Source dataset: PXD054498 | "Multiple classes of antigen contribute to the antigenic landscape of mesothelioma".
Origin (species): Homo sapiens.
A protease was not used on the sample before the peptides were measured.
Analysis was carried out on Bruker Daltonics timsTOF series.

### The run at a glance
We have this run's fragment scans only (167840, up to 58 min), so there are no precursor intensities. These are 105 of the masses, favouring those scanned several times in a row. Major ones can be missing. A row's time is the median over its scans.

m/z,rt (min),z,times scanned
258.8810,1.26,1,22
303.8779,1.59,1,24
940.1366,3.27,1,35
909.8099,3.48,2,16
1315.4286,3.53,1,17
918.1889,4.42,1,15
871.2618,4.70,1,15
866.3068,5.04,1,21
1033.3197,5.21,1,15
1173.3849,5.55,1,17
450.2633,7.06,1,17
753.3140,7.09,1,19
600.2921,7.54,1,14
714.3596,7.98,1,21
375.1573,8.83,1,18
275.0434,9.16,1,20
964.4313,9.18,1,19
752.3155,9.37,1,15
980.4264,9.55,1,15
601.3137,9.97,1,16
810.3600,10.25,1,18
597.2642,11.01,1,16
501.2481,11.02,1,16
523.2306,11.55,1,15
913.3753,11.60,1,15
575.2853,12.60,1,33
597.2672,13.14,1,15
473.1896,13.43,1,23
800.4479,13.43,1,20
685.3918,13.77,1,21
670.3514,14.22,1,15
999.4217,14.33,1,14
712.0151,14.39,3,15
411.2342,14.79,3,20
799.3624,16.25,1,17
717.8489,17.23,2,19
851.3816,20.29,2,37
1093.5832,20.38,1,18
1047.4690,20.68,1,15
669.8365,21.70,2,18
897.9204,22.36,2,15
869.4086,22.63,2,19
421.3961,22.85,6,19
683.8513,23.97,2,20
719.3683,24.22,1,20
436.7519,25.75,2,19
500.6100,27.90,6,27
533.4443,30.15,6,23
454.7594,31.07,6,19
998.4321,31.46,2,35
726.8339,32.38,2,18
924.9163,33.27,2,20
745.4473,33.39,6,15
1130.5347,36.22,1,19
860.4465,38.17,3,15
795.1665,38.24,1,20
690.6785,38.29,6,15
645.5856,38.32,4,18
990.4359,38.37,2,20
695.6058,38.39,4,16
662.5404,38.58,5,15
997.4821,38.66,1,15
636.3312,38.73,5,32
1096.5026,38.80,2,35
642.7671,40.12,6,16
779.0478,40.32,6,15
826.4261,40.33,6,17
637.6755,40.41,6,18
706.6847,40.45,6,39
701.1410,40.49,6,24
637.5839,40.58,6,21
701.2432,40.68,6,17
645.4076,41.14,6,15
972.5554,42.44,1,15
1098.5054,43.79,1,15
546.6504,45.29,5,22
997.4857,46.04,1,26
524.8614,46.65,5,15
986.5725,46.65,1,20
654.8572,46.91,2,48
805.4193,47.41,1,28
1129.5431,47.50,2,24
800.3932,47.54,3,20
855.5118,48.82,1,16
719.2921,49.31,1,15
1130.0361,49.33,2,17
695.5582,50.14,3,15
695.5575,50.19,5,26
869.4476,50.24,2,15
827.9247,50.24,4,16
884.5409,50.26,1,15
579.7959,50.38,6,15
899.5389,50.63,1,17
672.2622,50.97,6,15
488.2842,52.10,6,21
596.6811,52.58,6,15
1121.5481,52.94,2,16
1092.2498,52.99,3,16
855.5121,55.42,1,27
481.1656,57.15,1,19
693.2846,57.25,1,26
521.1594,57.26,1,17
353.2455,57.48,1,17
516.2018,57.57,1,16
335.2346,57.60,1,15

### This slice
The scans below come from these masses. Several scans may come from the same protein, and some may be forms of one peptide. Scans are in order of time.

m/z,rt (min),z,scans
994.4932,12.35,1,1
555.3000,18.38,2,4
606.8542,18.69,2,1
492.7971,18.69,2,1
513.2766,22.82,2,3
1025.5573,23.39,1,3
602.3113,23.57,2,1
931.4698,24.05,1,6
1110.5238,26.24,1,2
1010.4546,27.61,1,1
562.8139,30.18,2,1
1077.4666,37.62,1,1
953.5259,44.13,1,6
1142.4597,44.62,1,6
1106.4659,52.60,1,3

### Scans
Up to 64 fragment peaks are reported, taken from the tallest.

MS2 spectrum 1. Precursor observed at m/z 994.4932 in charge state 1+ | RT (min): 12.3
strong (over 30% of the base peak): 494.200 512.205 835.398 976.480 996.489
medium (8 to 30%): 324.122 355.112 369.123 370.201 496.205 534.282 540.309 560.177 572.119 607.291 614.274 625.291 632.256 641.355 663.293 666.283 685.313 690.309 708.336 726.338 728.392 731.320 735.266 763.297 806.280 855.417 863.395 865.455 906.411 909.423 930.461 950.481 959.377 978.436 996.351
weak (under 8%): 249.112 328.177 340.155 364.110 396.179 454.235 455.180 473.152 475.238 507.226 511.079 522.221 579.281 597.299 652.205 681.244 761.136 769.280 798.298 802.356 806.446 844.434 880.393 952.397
Fragment ions: y3 (370.201); b4 (455.180); b5-H2O (494.200); b5 (512.205); y5 (540.309); a6 (597.299); b6 (625.291); y6 (641.355); b7-H2O (708.336); b7 (726.338); y7 (728.392); a8 (835.398); b8 (863.395); y8 (865.455); p-H2O (976.480)
Top candidate: EHSTGITHL
How sure: confident
Lower-ranked matches: none
From: F-box/LRR-repeat protein 5 (FBXL5, Q9UKA1)

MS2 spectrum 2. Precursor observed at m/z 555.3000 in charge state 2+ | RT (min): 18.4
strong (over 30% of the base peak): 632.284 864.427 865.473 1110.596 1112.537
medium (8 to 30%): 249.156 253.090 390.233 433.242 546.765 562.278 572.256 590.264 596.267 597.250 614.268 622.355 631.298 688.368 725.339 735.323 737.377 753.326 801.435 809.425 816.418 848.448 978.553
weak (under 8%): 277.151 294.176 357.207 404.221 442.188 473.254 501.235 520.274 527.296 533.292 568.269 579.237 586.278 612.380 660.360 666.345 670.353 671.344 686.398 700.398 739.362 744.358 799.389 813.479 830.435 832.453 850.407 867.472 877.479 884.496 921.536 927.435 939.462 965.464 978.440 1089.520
Fragment ions: y2-NH3 (277.151); y2 (294.176); y3-H2O (404.221); y7(2+) (433.242); y5 (622.355); b6-H2O (670.353); b6-NH3 (671.344); b6 (688.368); y6 (737.377); b7-NH3 (799.389); b7 (816.418); y7-NH3 (848.448); y7 (865.473); y8 (978.553)
Top candidate: MIKDSIQKF
How sure: confident
Lower-ranked matches: none
From: A-kinase anchor protein 11 (AKAP11, Q9UKA4)

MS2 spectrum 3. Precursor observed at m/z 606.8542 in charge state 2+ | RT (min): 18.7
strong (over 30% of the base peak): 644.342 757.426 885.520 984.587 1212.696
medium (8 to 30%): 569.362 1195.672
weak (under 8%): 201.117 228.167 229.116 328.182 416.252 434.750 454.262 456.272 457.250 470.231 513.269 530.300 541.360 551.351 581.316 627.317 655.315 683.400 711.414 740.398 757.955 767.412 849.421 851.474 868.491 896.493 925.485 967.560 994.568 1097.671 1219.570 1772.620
Fragment ions: internal VK (228.167); b2 (229.116); b3 (328.182); y7-NH3(2+) (434.750); internal INNQ (470.231); y4-NH3 (513.269); y4 (530.300); a5 (541.360); b5-H2O (551.351); b5 (569.362); y5-NH3 (627.317); y5 (644.342); b6 (683.400); y6-NH3 (740.398); y6 (757.426); y7-NH3 (868.491); y7 (885.520); y8-NH3 (967.560); y8 (984.587); y9 (1097.671); p (1212.696)
Top candidate: DIVKINNQLR
How sure: confident
Lower-ranked matches: none
From: DNA-directed RNA polymerase II subunit RPB1 (POLR2A, P24928)

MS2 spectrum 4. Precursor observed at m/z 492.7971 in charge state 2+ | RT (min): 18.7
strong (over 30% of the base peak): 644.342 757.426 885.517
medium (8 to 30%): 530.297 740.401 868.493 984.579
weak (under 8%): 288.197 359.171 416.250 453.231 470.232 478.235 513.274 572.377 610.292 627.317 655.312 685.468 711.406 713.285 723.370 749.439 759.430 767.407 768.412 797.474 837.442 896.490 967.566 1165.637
Against scan 3, this peptide measures about 228.11 Da lighter. Recurring here: that scan's y4, y5, y6 and y7.
Fragment ions: y2 (288.197); y3 (416.250); internal INNQ (470.232); y4-NH3 (513.274); y4 (530.297); y5-NH3 (627.317); y5 (644.342); y6-NH3 (740.401); y6 (757.426); y7-NH3 (868.493); y7 (885.517); p (984.579)
Top candidate: VKINNQLR
How sure: confident
Lower-ranked matches: none
From: DNA-directed RNA polymerase II subunit RPB1 (POLR2A, P24928)

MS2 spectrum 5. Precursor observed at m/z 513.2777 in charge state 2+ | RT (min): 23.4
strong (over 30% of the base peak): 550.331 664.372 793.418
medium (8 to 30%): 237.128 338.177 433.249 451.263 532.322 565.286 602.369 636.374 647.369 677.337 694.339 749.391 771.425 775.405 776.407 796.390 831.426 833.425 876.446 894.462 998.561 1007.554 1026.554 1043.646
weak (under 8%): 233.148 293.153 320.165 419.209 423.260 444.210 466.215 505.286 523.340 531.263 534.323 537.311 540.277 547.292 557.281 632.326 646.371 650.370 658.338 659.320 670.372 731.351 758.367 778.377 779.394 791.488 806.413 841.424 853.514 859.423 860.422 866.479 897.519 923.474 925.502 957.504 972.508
Fragment ions: y2 (233.148); b3 (338.177); b4-H2O (433.249); internal VNET (444.210); b4 (451.263); b5-H2O (532.322); b5 (550.331); a6 (636.374); b6 (664.372); y6-H2O (670.372); y7-H2O (771.425); b7-H2O (775.405); b7 (793.418); a8 (866.479); b8-H2O (876.446); b8 (894.462)
Top candidate: VHTIVNETL
How sure: confident
Lower-ranked matches: none
From: A-kinase anchor protein 11 (AKAP11, Q9UKA4)

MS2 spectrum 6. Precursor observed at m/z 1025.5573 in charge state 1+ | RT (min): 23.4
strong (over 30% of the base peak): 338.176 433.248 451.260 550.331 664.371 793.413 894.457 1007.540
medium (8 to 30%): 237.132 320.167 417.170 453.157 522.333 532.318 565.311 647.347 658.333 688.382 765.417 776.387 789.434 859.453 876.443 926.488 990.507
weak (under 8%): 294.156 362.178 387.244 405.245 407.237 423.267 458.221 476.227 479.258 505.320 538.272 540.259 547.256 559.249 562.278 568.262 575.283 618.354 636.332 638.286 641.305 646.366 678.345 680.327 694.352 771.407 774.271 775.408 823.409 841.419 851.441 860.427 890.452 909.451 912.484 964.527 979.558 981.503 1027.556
Same neutral mass as scan 5, in a different charge state and at about the same time. Recurring here: scan 5's b3, b4, b5, b6, b7 and b8.
Fragment ions: b2 (237.132); b3 (338.176); y3 (362.178); a4 (423.267); b4-H2O (433.248); b4 (451.260); y4-H2O (458.221); y4 (476.227); a5 (522.333); b5-H2O (532.318); b5 (550.331); y5 (575.283); b6-H2O (646.366); b6-NH3 (647.347); b6 (664.371); y6 (688.382); a7 (765.417); y7-H2O (771.407); b7-H2O (775.408); b7-NH3 (776.387); y7 (789.434); b7 (793.413); b8-H2O (876.443); b8 (894.457); y8-NH3 (909.451); y8 (926.488); p-H2O (1007.540)
Top candidate: VHTIVNETL
How sure: confident
Lower-ranked matches: none
From: A-kinase anchor protein 11 (AKAP11, Q9UKA4)

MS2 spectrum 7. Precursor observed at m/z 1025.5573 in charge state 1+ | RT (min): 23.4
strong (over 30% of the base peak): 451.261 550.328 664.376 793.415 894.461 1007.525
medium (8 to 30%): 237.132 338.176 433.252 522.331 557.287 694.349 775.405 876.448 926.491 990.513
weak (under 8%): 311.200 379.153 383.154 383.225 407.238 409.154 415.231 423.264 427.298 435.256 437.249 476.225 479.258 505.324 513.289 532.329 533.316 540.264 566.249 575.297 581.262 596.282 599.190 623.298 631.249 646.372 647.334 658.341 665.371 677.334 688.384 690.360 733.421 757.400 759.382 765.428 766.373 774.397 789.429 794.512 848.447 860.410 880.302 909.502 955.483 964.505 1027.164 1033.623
The same precursor as scan 6 and at about the same time. Recurring here: that scan's b6, b7, b8, y4, y5, y6, y7 and y8.
Fragment ions: b2 (237.132); b3 (338.176); a4 (423.264); b4-H2O (433.252); b4 (451.261); y4 (476.225); a5 (522.331); b5-H2O (532.329); b5 (550.328); y5-H2O (557.287); y5 (575.297); b6-H2O (646.372); b6-NH3 (647.334); b6 (664.376); b6 isotope (665.371); y6 (688.384); a7 (765.428); b7-H2O (775.405); y7 (789.429); b7 (793.415); b8-H2O (876.448); b8 (894.461); y8 (926.491); p-H2O (1007.525)
Top candidate: VHTIVNETL
How sure: confident
Lower-ranked matches: none
From: A-kinase anchor protein 11 (AKAP11, Q9UKA4)

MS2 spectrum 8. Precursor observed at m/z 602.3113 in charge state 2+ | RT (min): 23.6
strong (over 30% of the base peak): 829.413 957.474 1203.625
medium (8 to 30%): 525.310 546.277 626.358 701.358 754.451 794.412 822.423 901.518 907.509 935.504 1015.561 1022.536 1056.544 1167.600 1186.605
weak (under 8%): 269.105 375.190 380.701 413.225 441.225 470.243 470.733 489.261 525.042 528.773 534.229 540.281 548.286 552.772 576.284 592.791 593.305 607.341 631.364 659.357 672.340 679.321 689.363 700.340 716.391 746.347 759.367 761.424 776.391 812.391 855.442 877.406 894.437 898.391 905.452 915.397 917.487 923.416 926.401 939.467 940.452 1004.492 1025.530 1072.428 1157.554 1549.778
Fragment ions: internal QQR (413.225); y7-NH3(2+) (470.733); y8(2+) (528.773); internal QQRY (576.284); p-H2O(2+) (593.305); a5 (631.364); b5 (659.357); y5 (701.358); y6-NH3 (812.391); b6 (822.423); y6 (829.413); a7 (907.509); b7-H2O (917.487); b7 (935.504); y7-H2O (939.467); y7-NH3 (940.452); y7 (957.474); b8 (1022.536); y8 (1056.544)
Top candidate: FVQQRYLSY
How sure: confident
Lower-ranked matches: none
From: Melanoma-associated antigen F1 (MAGEF1, Q9HAY2)

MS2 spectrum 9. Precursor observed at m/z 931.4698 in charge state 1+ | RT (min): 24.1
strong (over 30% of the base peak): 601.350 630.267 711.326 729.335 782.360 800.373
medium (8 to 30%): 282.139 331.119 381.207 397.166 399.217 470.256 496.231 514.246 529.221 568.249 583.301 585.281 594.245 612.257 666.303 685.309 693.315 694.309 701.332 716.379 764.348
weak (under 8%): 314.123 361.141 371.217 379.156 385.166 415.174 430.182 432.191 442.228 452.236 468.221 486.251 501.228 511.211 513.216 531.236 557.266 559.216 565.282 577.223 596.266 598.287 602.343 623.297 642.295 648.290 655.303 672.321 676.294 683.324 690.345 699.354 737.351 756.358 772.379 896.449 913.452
Fragment ions: b3 (331.119); internal PTTV (399.217); internal DPTT (415.174); internal PTTVA (470.256); a5 (501.228); b5-H2O (511.211); b5 (529.221); y6 (601.350); y6 isotope (602.343); b6-H2O (612.257); b6 (630.267); a7 (701.332); b7-H2O (711.326); y7 (716.379); b7 (729.335); a8 (772.379); b8-H2O (782.360); b8 (800.373); p-H2O (913.452)
Top candidate: SQDPTTVAL
How sure: confident
Lower-ranked matches: none
From: Nectin-2 (NECTIN2, Q92692)

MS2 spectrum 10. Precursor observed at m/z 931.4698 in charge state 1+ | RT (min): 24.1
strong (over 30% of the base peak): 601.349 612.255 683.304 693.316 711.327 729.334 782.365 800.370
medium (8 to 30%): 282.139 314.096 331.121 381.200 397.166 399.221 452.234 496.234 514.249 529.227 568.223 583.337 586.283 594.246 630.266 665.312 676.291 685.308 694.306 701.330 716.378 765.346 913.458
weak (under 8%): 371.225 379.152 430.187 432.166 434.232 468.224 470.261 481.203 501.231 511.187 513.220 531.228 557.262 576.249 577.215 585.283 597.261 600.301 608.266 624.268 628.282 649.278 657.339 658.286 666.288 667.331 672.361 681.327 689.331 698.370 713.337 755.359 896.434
The same precursor as scan 9 and at about the same time. The peaks in common include scan 9's b3, b6, b7, b8, y6 and y7.
Fragment ions: b3 (331.121); internal PTTV (399.221); internal PTTVA (470.261); y6-H2O (583.337); y6 (601.349); b6-H2O (612.255); b6 (630.266); y7-H2O (698.370); a7 (701.330); b7-H2O (711.327); y7 (716.378); b7 (729.334); b8-H2O (782.365); b8 (800.370); p-H2O (913.458)
Top candidate: SQDPTTVAL
How sure: confident
Lower-ranked matches: none
From: Nectin-2 (NECTIN2, Q92692)

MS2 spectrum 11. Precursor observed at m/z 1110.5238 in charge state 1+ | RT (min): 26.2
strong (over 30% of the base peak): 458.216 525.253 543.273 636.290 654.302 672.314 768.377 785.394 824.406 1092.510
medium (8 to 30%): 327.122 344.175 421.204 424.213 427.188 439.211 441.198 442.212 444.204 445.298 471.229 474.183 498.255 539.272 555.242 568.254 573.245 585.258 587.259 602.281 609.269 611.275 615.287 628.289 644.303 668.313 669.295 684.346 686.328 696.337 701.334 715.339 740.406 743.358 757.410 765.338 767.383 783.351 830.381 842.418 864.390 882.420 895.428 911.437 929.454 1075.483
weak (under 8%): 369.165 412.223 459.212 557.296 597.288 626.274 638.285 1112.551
Fragment ions: internal TEL (344.175); y4-H2O (421.204); y4 (439.211); b4 (442.212); internal VNTE (444.204); internal NTEL (458.216); internal NTEL isotope (459.212); b5-H2O (525.253); b5 (543.273); y5 (568.254); b6-H2O (654.302); y6 (669.295); b6 (672.314); a7 (757.410); y7-H2O (765.338); b7-H2O (767.383); b7-NH3 (768.377); y7 (783.351); b7 (785.394); b8-H2O (824.406); b8 (842.418); y8-H2O (864.390); y8 (882.420); b9-H2O (911.437); b9 (929.454); p-H2O (1092.510)
Top candidate: EVVNTELGSY
How sure: confident
Lower-ranked matches: none
From: Calmodulin-binding transcription activator 1 (CAMTA1, Q9Y6Y1)

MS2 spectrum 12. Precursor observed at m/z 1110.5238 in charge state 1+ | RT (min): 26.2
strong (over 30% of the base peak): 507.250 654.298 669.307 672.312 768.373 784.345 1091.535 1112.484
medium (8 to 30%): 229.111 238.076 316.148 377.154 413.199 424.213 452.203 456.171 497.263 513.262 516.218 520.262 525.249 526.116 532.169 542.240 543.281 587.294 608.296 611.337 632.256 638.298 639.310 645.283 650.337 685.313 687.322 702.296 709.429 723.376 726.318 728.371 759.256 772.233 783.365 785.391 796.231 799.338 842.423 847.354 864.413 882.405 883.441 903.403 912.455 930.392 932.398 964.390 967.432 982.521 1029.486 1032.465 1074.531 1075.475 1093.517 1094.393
The same precursor as scan 11 and at about the same time. The peaks in common include scan 11's b5, b6, b7, b8, y6, y7 and y8.
Fragment ions: b2 (229.111); b5-H2O (525.249); b5 (543.281); b6-H2O (654.298); y6 (669.307); b6 (672.312); b7-NH3 (768.373); y7 (783.365); b7 (785.391); b8 (842.423); y8-H2O (864.413); y8 (882.405); b9-NH3 (912.455); p-NH3 (1093.517)
Top candidate: EVVNTELGSY
How sure: confident
Lower-ranked matches: none
From: Calmodulin-binding transcription activator 1 (CAMTA1, Q9Y6Y1)

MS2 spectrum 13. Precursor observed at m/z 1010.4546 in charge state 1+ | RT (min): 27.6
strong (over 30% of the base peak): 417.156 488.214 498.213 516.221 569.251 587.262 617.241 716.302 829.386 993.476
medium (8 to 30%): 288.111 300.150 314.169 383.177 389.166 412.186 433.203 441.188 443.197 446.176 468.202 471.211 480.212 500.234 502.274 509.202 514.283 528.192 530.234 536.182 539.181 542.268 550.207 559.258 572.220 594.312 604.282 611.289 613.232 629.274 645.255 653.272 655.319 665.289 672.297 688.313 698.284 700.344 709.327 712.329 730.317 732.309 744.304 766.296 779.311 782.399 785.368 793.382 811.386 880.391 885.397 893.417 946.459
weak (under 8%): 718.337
Fragment ions: b3 (288.111); internal AEV (300.150); internal AEL (314.169); a4 (389.166); b4 (417.156); b5-H2O (498.213); b5 (516.221); a6 (559.258); b6-H2O (569.251); b6 (587.262); y5 (594.312); a7 (688.313); b7-H2O (698.284); b7 (716.302); b8-H2O (811.386); b8 (829.386)
Top candidate: SEAEVAELY
How sure: confident
Lower-ranked matches: none
From: A-kinase anchor protein 11 (AKAP11, Q9UKA4)

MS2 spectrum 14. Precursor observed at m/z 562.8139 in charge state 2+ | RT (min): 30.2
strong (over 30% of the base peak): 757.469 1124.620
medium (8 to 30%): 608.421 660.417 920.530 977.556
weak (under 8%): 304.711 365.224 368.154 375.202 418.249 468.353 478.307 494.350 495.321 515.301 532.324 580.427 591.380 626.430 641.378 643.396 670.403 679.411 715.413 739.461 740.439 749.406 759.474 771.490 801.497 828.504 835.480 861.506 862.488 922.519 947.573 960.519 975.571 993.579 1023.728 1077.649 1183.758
Fragment ions: b3 (368.154); b6(2+) (375.202); y4-NH3 (515.301); y4 (532.324); internal PKRLI (608.421); y5-NH3 (643.396); y5 (660.417); y6-NH3 (740.439); b6 (749.406); y6 (757.469); b7 (862.488); y7 (920.530); a8 (947.573); y8-NH3 (960.519); b8 (975.571); y8 (977.556); p (1124.620)
Top candidate: FGYPKRLIM
How sure: confident
Lower-ranked matches: none
From: Melanoma-associated antigen F1 (MAGEF1, Q9HAY2)

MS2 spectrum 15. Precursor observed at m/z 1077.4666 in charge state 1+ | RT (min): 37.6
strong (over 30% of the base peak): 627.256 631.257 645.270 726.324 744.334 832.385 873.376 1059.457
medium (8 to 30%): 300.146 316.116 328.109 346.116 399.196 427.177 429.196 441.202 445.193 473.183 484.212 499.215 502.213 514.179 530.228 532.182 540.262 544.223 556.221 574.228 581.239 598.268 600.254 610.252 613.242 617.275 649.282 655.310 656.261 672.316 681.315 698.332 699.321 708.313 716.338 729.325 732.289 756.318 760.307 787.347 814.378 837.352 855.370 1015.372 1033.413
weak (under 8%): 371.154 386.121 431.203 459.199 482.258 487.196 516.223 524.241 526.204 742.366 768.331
Fragment ions: b4 (429.196); internal EDTV (445.193); internal IEDT (459.199); internal DIED (473.183); a5 (516.223); b5-H2O (526.204); b5 (544.223); a6 (617.275); b6-H2O (627.256); y5-H2O (631.257); b6 (645.270); y5 (649.282); a7 (716.338); b7-H2O (726.324); b7 (744.334); y6-H2O (760.307); b8-H2O (855.370); b8 (873.376); p-H2O (1059.457)
Top candidate: ADIEDTVEW
How sure: probable
Lower-ranked matches: none
From: F-box/LRR-repeat protein 5 (FBXL5, Q9UKA1)

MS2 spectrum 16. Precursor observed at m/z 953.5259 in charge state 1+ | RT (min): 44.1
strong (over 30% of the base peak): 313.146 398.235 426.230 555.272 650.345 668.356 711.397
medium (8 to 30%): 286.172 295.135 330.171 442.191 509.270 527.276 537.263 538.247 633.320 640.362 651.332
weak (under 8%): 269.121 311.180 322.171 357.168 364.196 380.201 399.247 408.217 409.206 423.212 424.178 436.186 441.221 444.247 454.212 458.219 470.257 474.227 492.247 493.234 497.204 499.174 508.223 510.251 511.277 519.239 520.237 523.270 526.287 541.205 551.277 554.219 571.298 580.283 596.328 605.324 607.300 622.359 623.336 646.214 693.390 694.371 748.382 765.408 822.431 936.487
Fragment ions: y3 (286.172); internal PTN-H2O (295.135); internal PTN (313.146); b4-H2O (423.212); internal IPTN (426.230); a5 (527.276); b5-H2O (537.263); b5-NH3 (538.247); b5 (555.272); y6-H2O (596.328); a6 (640.362); b6-H2O (650.345); b6-NH3 (651.332); b6 (668.356); y7-H2O (693.390); y7-NH3 (694.371); y7 (711.397); b7-NH3 (748.382); b7 (765.408); b8 (822.431); p-NH3 (936.487)
Top candidate: EIPTNIPGL
How sure: confident
Lower-ranked matches: none
From: DNA-directed RNA polymerase II subunit RPB1 (POLR2A, P24928)

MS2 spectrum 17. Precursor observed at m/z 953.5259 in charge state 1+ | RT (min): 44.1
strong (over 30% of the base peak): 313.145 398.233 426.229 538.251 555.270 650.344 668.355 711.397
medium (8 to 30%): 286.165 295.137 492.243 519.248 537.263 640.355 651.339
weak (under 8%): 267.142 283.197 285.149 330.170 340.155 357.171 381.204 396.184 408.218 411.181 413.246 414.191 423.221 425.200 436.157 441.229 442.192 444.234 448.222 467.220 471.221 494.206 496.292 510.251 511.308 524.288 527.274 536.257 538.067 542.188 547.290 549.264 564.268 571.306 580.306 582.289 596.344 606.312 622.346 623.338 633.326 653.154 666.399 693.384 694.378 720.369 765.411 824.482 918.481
The same precursor as scan 16 and at about the same time. The peaks in common include that scan's b5, b6, b7 and y7.
Fragment ions: internal PTN-H2O (295.137); internal PTN (313.145); b4-H2O (423.221); internal IPTN (426.229); b4 (441.229); a5 (527.274); b5-H2O (537.263); b5-NH3 (538.251); b5 (555.270); internal PTNIPG (580.306); y6-H2O (596.344); a6 (640.355); b6-H2O (650.344); b6-NH3 (651.339); b6 (668.355); y7-H2O (693.384); y7-NH3 (694.378); y7 (711.397); b7 (765.411); y8 (824.482)
Top candidate: EIPTNIPGL
How sure: confident
Lower-ranked matches: none
From: DNA-directed RNA polymerase II subunit RPB1 (POLR2A, P24928)

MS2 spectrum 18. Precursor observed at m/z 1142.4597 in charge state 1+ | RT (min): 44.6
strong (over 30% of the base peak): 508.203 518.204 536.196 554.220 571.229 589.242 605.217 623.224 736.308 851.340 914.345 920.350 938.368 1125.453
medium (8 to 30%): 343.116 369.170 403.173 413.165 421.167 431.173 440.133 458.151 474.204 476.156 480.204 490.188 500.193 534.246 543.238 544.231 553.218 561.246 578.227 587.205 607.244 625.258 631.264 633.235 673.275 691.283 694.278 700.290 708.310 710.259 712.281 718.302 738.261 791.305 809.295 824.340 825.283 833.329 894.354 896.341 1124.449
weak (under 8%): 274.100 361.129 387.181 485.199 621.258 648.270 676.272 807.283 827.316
Fragment ions: internal DSA (274.100); internal SDSA (361.129); a4 (403.173); internal DSAF (421.167); b4 (431.173); b5-H2O (500.193); b5 (518.204); y4 (554.220); a6 (561.246); b6-H2O (571.229); b6 (589.242); y5-H2O (607.244); y5 (625.258); y6-H2O (694.278); a7 (708.310); y6 (712.281); b7-H2O (718.302); b7 (736.308); y7-H2O (809.295); y7 (827.316); b8-H2O (833.329); b8 (851.340); y8-H2O (896.341); y8 (914.345); b9-H2O (920.350); b9 (938.368); p-H2O (1124.449)
Top candidate: DISDSAFDSW
How sure: confident
Lower-ranked matches: none
From: F-box/LRR-repeat protein 5 (FBXL5, Q9UKA1)

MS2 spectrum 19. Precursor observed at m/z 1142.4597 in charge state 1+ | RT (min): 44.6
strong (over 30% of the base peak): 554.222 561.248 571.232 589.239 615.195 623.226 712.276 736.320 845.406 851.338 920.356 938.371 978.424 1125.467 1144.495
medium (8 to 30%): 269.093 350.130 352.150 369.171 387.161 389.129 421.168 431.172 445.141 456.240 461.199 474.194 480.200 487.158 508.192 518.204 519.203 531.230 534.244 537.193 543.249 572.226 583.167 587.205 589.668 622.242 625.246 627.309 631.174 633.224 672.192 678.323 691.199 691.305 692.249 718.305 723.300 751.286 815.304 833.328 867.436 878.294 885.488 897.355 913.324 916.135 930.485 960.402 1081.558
The same precursor as scan 18 and at about the same time. Shared peaks include scan 18's b5, b6, b7, b8, b9, y4, y5 and y6.
Fragment ions: internal FDS (350.130); internal DSAF (421.168); b4 (431.172); b5 (518.204); y4 (554.222); a6 (561.248); b6-H2O (571.232); b6-H2O isotope (572.226); b6 (589.239); y5 (625.246); y6 (712.276); b7-H2O (718.305); b7 (736.320); b8-H2O (833.328); b8 (851.338); b9-H2O (920.356); b9 (938.371)
Top candidate: DISDSAFDSW
How sure: confident
Lower-ranked matches: none
From: F-box/LRR-repeat protein 5 (FBXL5, Q9UKA1)

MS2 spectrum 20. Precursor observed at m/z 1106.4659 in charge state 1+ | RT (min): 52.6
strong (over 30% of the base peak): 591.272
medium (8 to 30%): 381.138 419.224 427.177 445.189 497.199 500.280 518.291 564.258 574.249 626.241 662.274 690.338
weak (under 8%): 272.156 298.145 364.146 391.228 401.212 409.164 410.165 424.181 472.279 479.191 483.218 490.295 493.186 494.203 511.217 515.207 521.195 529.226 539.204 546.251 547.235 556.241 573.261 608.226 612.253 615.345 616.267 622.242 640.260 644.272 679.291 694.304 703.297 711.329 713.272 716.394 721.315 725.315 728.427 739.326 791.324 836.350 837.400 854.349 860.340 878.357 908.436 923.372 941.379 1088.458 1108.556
Fragment ions: internal SEF (364.146); internal FFD (410.165); internal EFF (424.181); b4-H2O (427.177); b4 (445.189); y4-H2O (497.199); internal SEFF (511.217); y4 (515.207); internal EFFD (539.204); b5-H2O (574.249); y5-H2O (644.272); y5 (662.274); a6 (711.329); b6-H2O (721.315); b6 (739.326); y6 (791.324); b7-H2O (836.350); b7 (854.349); y7-H2O (860.340); y7 (878.357); b8-H2O (923.372); b8 (941.379); p-H2O (1088.458)
Top candidate: EVSEFFDSF
How sure: confident
Lower-ranked matches: none
From: A-kinase anchor protein 11 (AKAP11, Q9UKA4)

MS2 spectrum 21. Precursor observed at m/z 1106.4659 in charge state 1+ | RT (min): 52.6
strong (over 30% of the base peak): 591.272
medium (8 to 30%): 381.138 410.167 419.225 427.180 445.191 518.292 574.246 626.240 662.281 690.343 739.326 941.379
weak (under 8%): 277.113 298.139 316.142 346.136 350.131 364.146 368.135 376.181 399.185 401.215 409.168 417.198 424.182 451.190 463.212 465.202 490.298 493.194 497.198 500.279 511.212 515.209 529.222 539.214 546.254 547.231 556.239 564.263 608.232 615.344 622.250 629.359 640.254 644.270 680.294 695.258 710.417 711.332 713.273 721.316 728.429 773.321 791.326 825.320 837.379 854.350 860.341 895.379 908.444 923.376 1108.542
The same precursor as scan 20 and at about the same time. The peaks in common include scan 20's b4, b6, b7, b8, y4, y5 and y6.
Fragment ions: b3 (316.142); internal SEF-H2O (346.136); y3-H2O (350.131); internal SEF (364.146); y3 (368.135); internal FFD (410.167); a4 (417.198); internal EFF (424.182); b4-H2O (427.180); b4 (445.191); internal VSEF (463.212); y4-H2O (497.198); internal SEFF (511.212); y4 (515.209); internal EFFD (539.214); b5-H2O (574.246); y5-H2O (644.270); y5 (662.281); a6 (711.332); b6-H2O (721.316); b6 (739.326); y6-H2O (773.321); y6 (791.326); b7 (854.350); y7-H2O (860.341); b8-H2O (923.376); b8 (941.379)
Top candidate: EVSEFFDSF
How sure: confident
Lower-ranked matches: none
From: A-kinase anchor protein 11 (AKAP11, Q9UKA4)

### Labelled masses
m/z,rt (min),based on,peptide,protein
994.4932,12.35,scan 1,EHSTGITHL,FBXL5
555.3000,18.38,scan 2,MIKDSIQKF,AKAP11
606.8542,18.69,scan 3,DIVKINNQLR,POLR2A
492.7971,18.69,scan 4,VKINNQLR,POLR2A
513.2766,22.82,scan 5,VHTIVNETL,AKAP11
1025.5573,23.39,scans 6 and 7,VHTIVNETL,AKAP11
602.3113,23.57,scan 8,FVQQRYLSY,MAGEF1
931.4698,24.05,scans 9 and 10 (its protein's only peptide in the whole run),SQDPTTVAL,NECTIN2 (rests on one peptide)
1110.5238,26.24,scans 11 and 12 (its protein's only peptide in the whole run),EVVNTELGSY,CAMTA1 (rests on one peptide)
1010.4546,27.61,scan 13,SEAEVAELY,AKAP11
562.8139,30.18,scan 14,FGYPKRLIM,MAGEF1
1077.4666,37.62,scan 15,ADIEDTVEW,FBXL5
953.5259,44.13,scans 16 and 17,EIPTNIPGL,POLR2A
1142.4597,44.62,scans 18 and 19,DISDSAFDSW,FBXL5
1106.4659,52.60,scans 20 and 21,EVSEFFDSF,AKAP11

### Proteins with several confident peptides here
- Scans 1, 15, 18 and 19: 3 peptides of F-box/LRR-repeat protein 5 (FBXL5, Q9UKA1). These scans cover residues 200-208, 367-376 and 488-496 of its 691 residues.
- Scans 2, 5, 6, 7, 13, 20 and 21: 4 peptides of A-kinase anchor protein 11 (AKAP11, Q9UKA4). These scans cover residues 351-359, 545-553, 880-888 and 1836-1844 of its 1901 residues.
- Scans 3, 4, 16 and 17: 3 peptides of DNA-directed RNA polymerase II subunit RPB1 (POLR2A, P24928). These scans cover residues 282-291 and 1485-1493 of its 1970 residues.
- Scans 8 and 14: 2 peptides of Melanoma-associated antigen F1 (MAGEF1, Q9HAY2). These scans cover residues 207-215 and 218-226 of its 307 residues.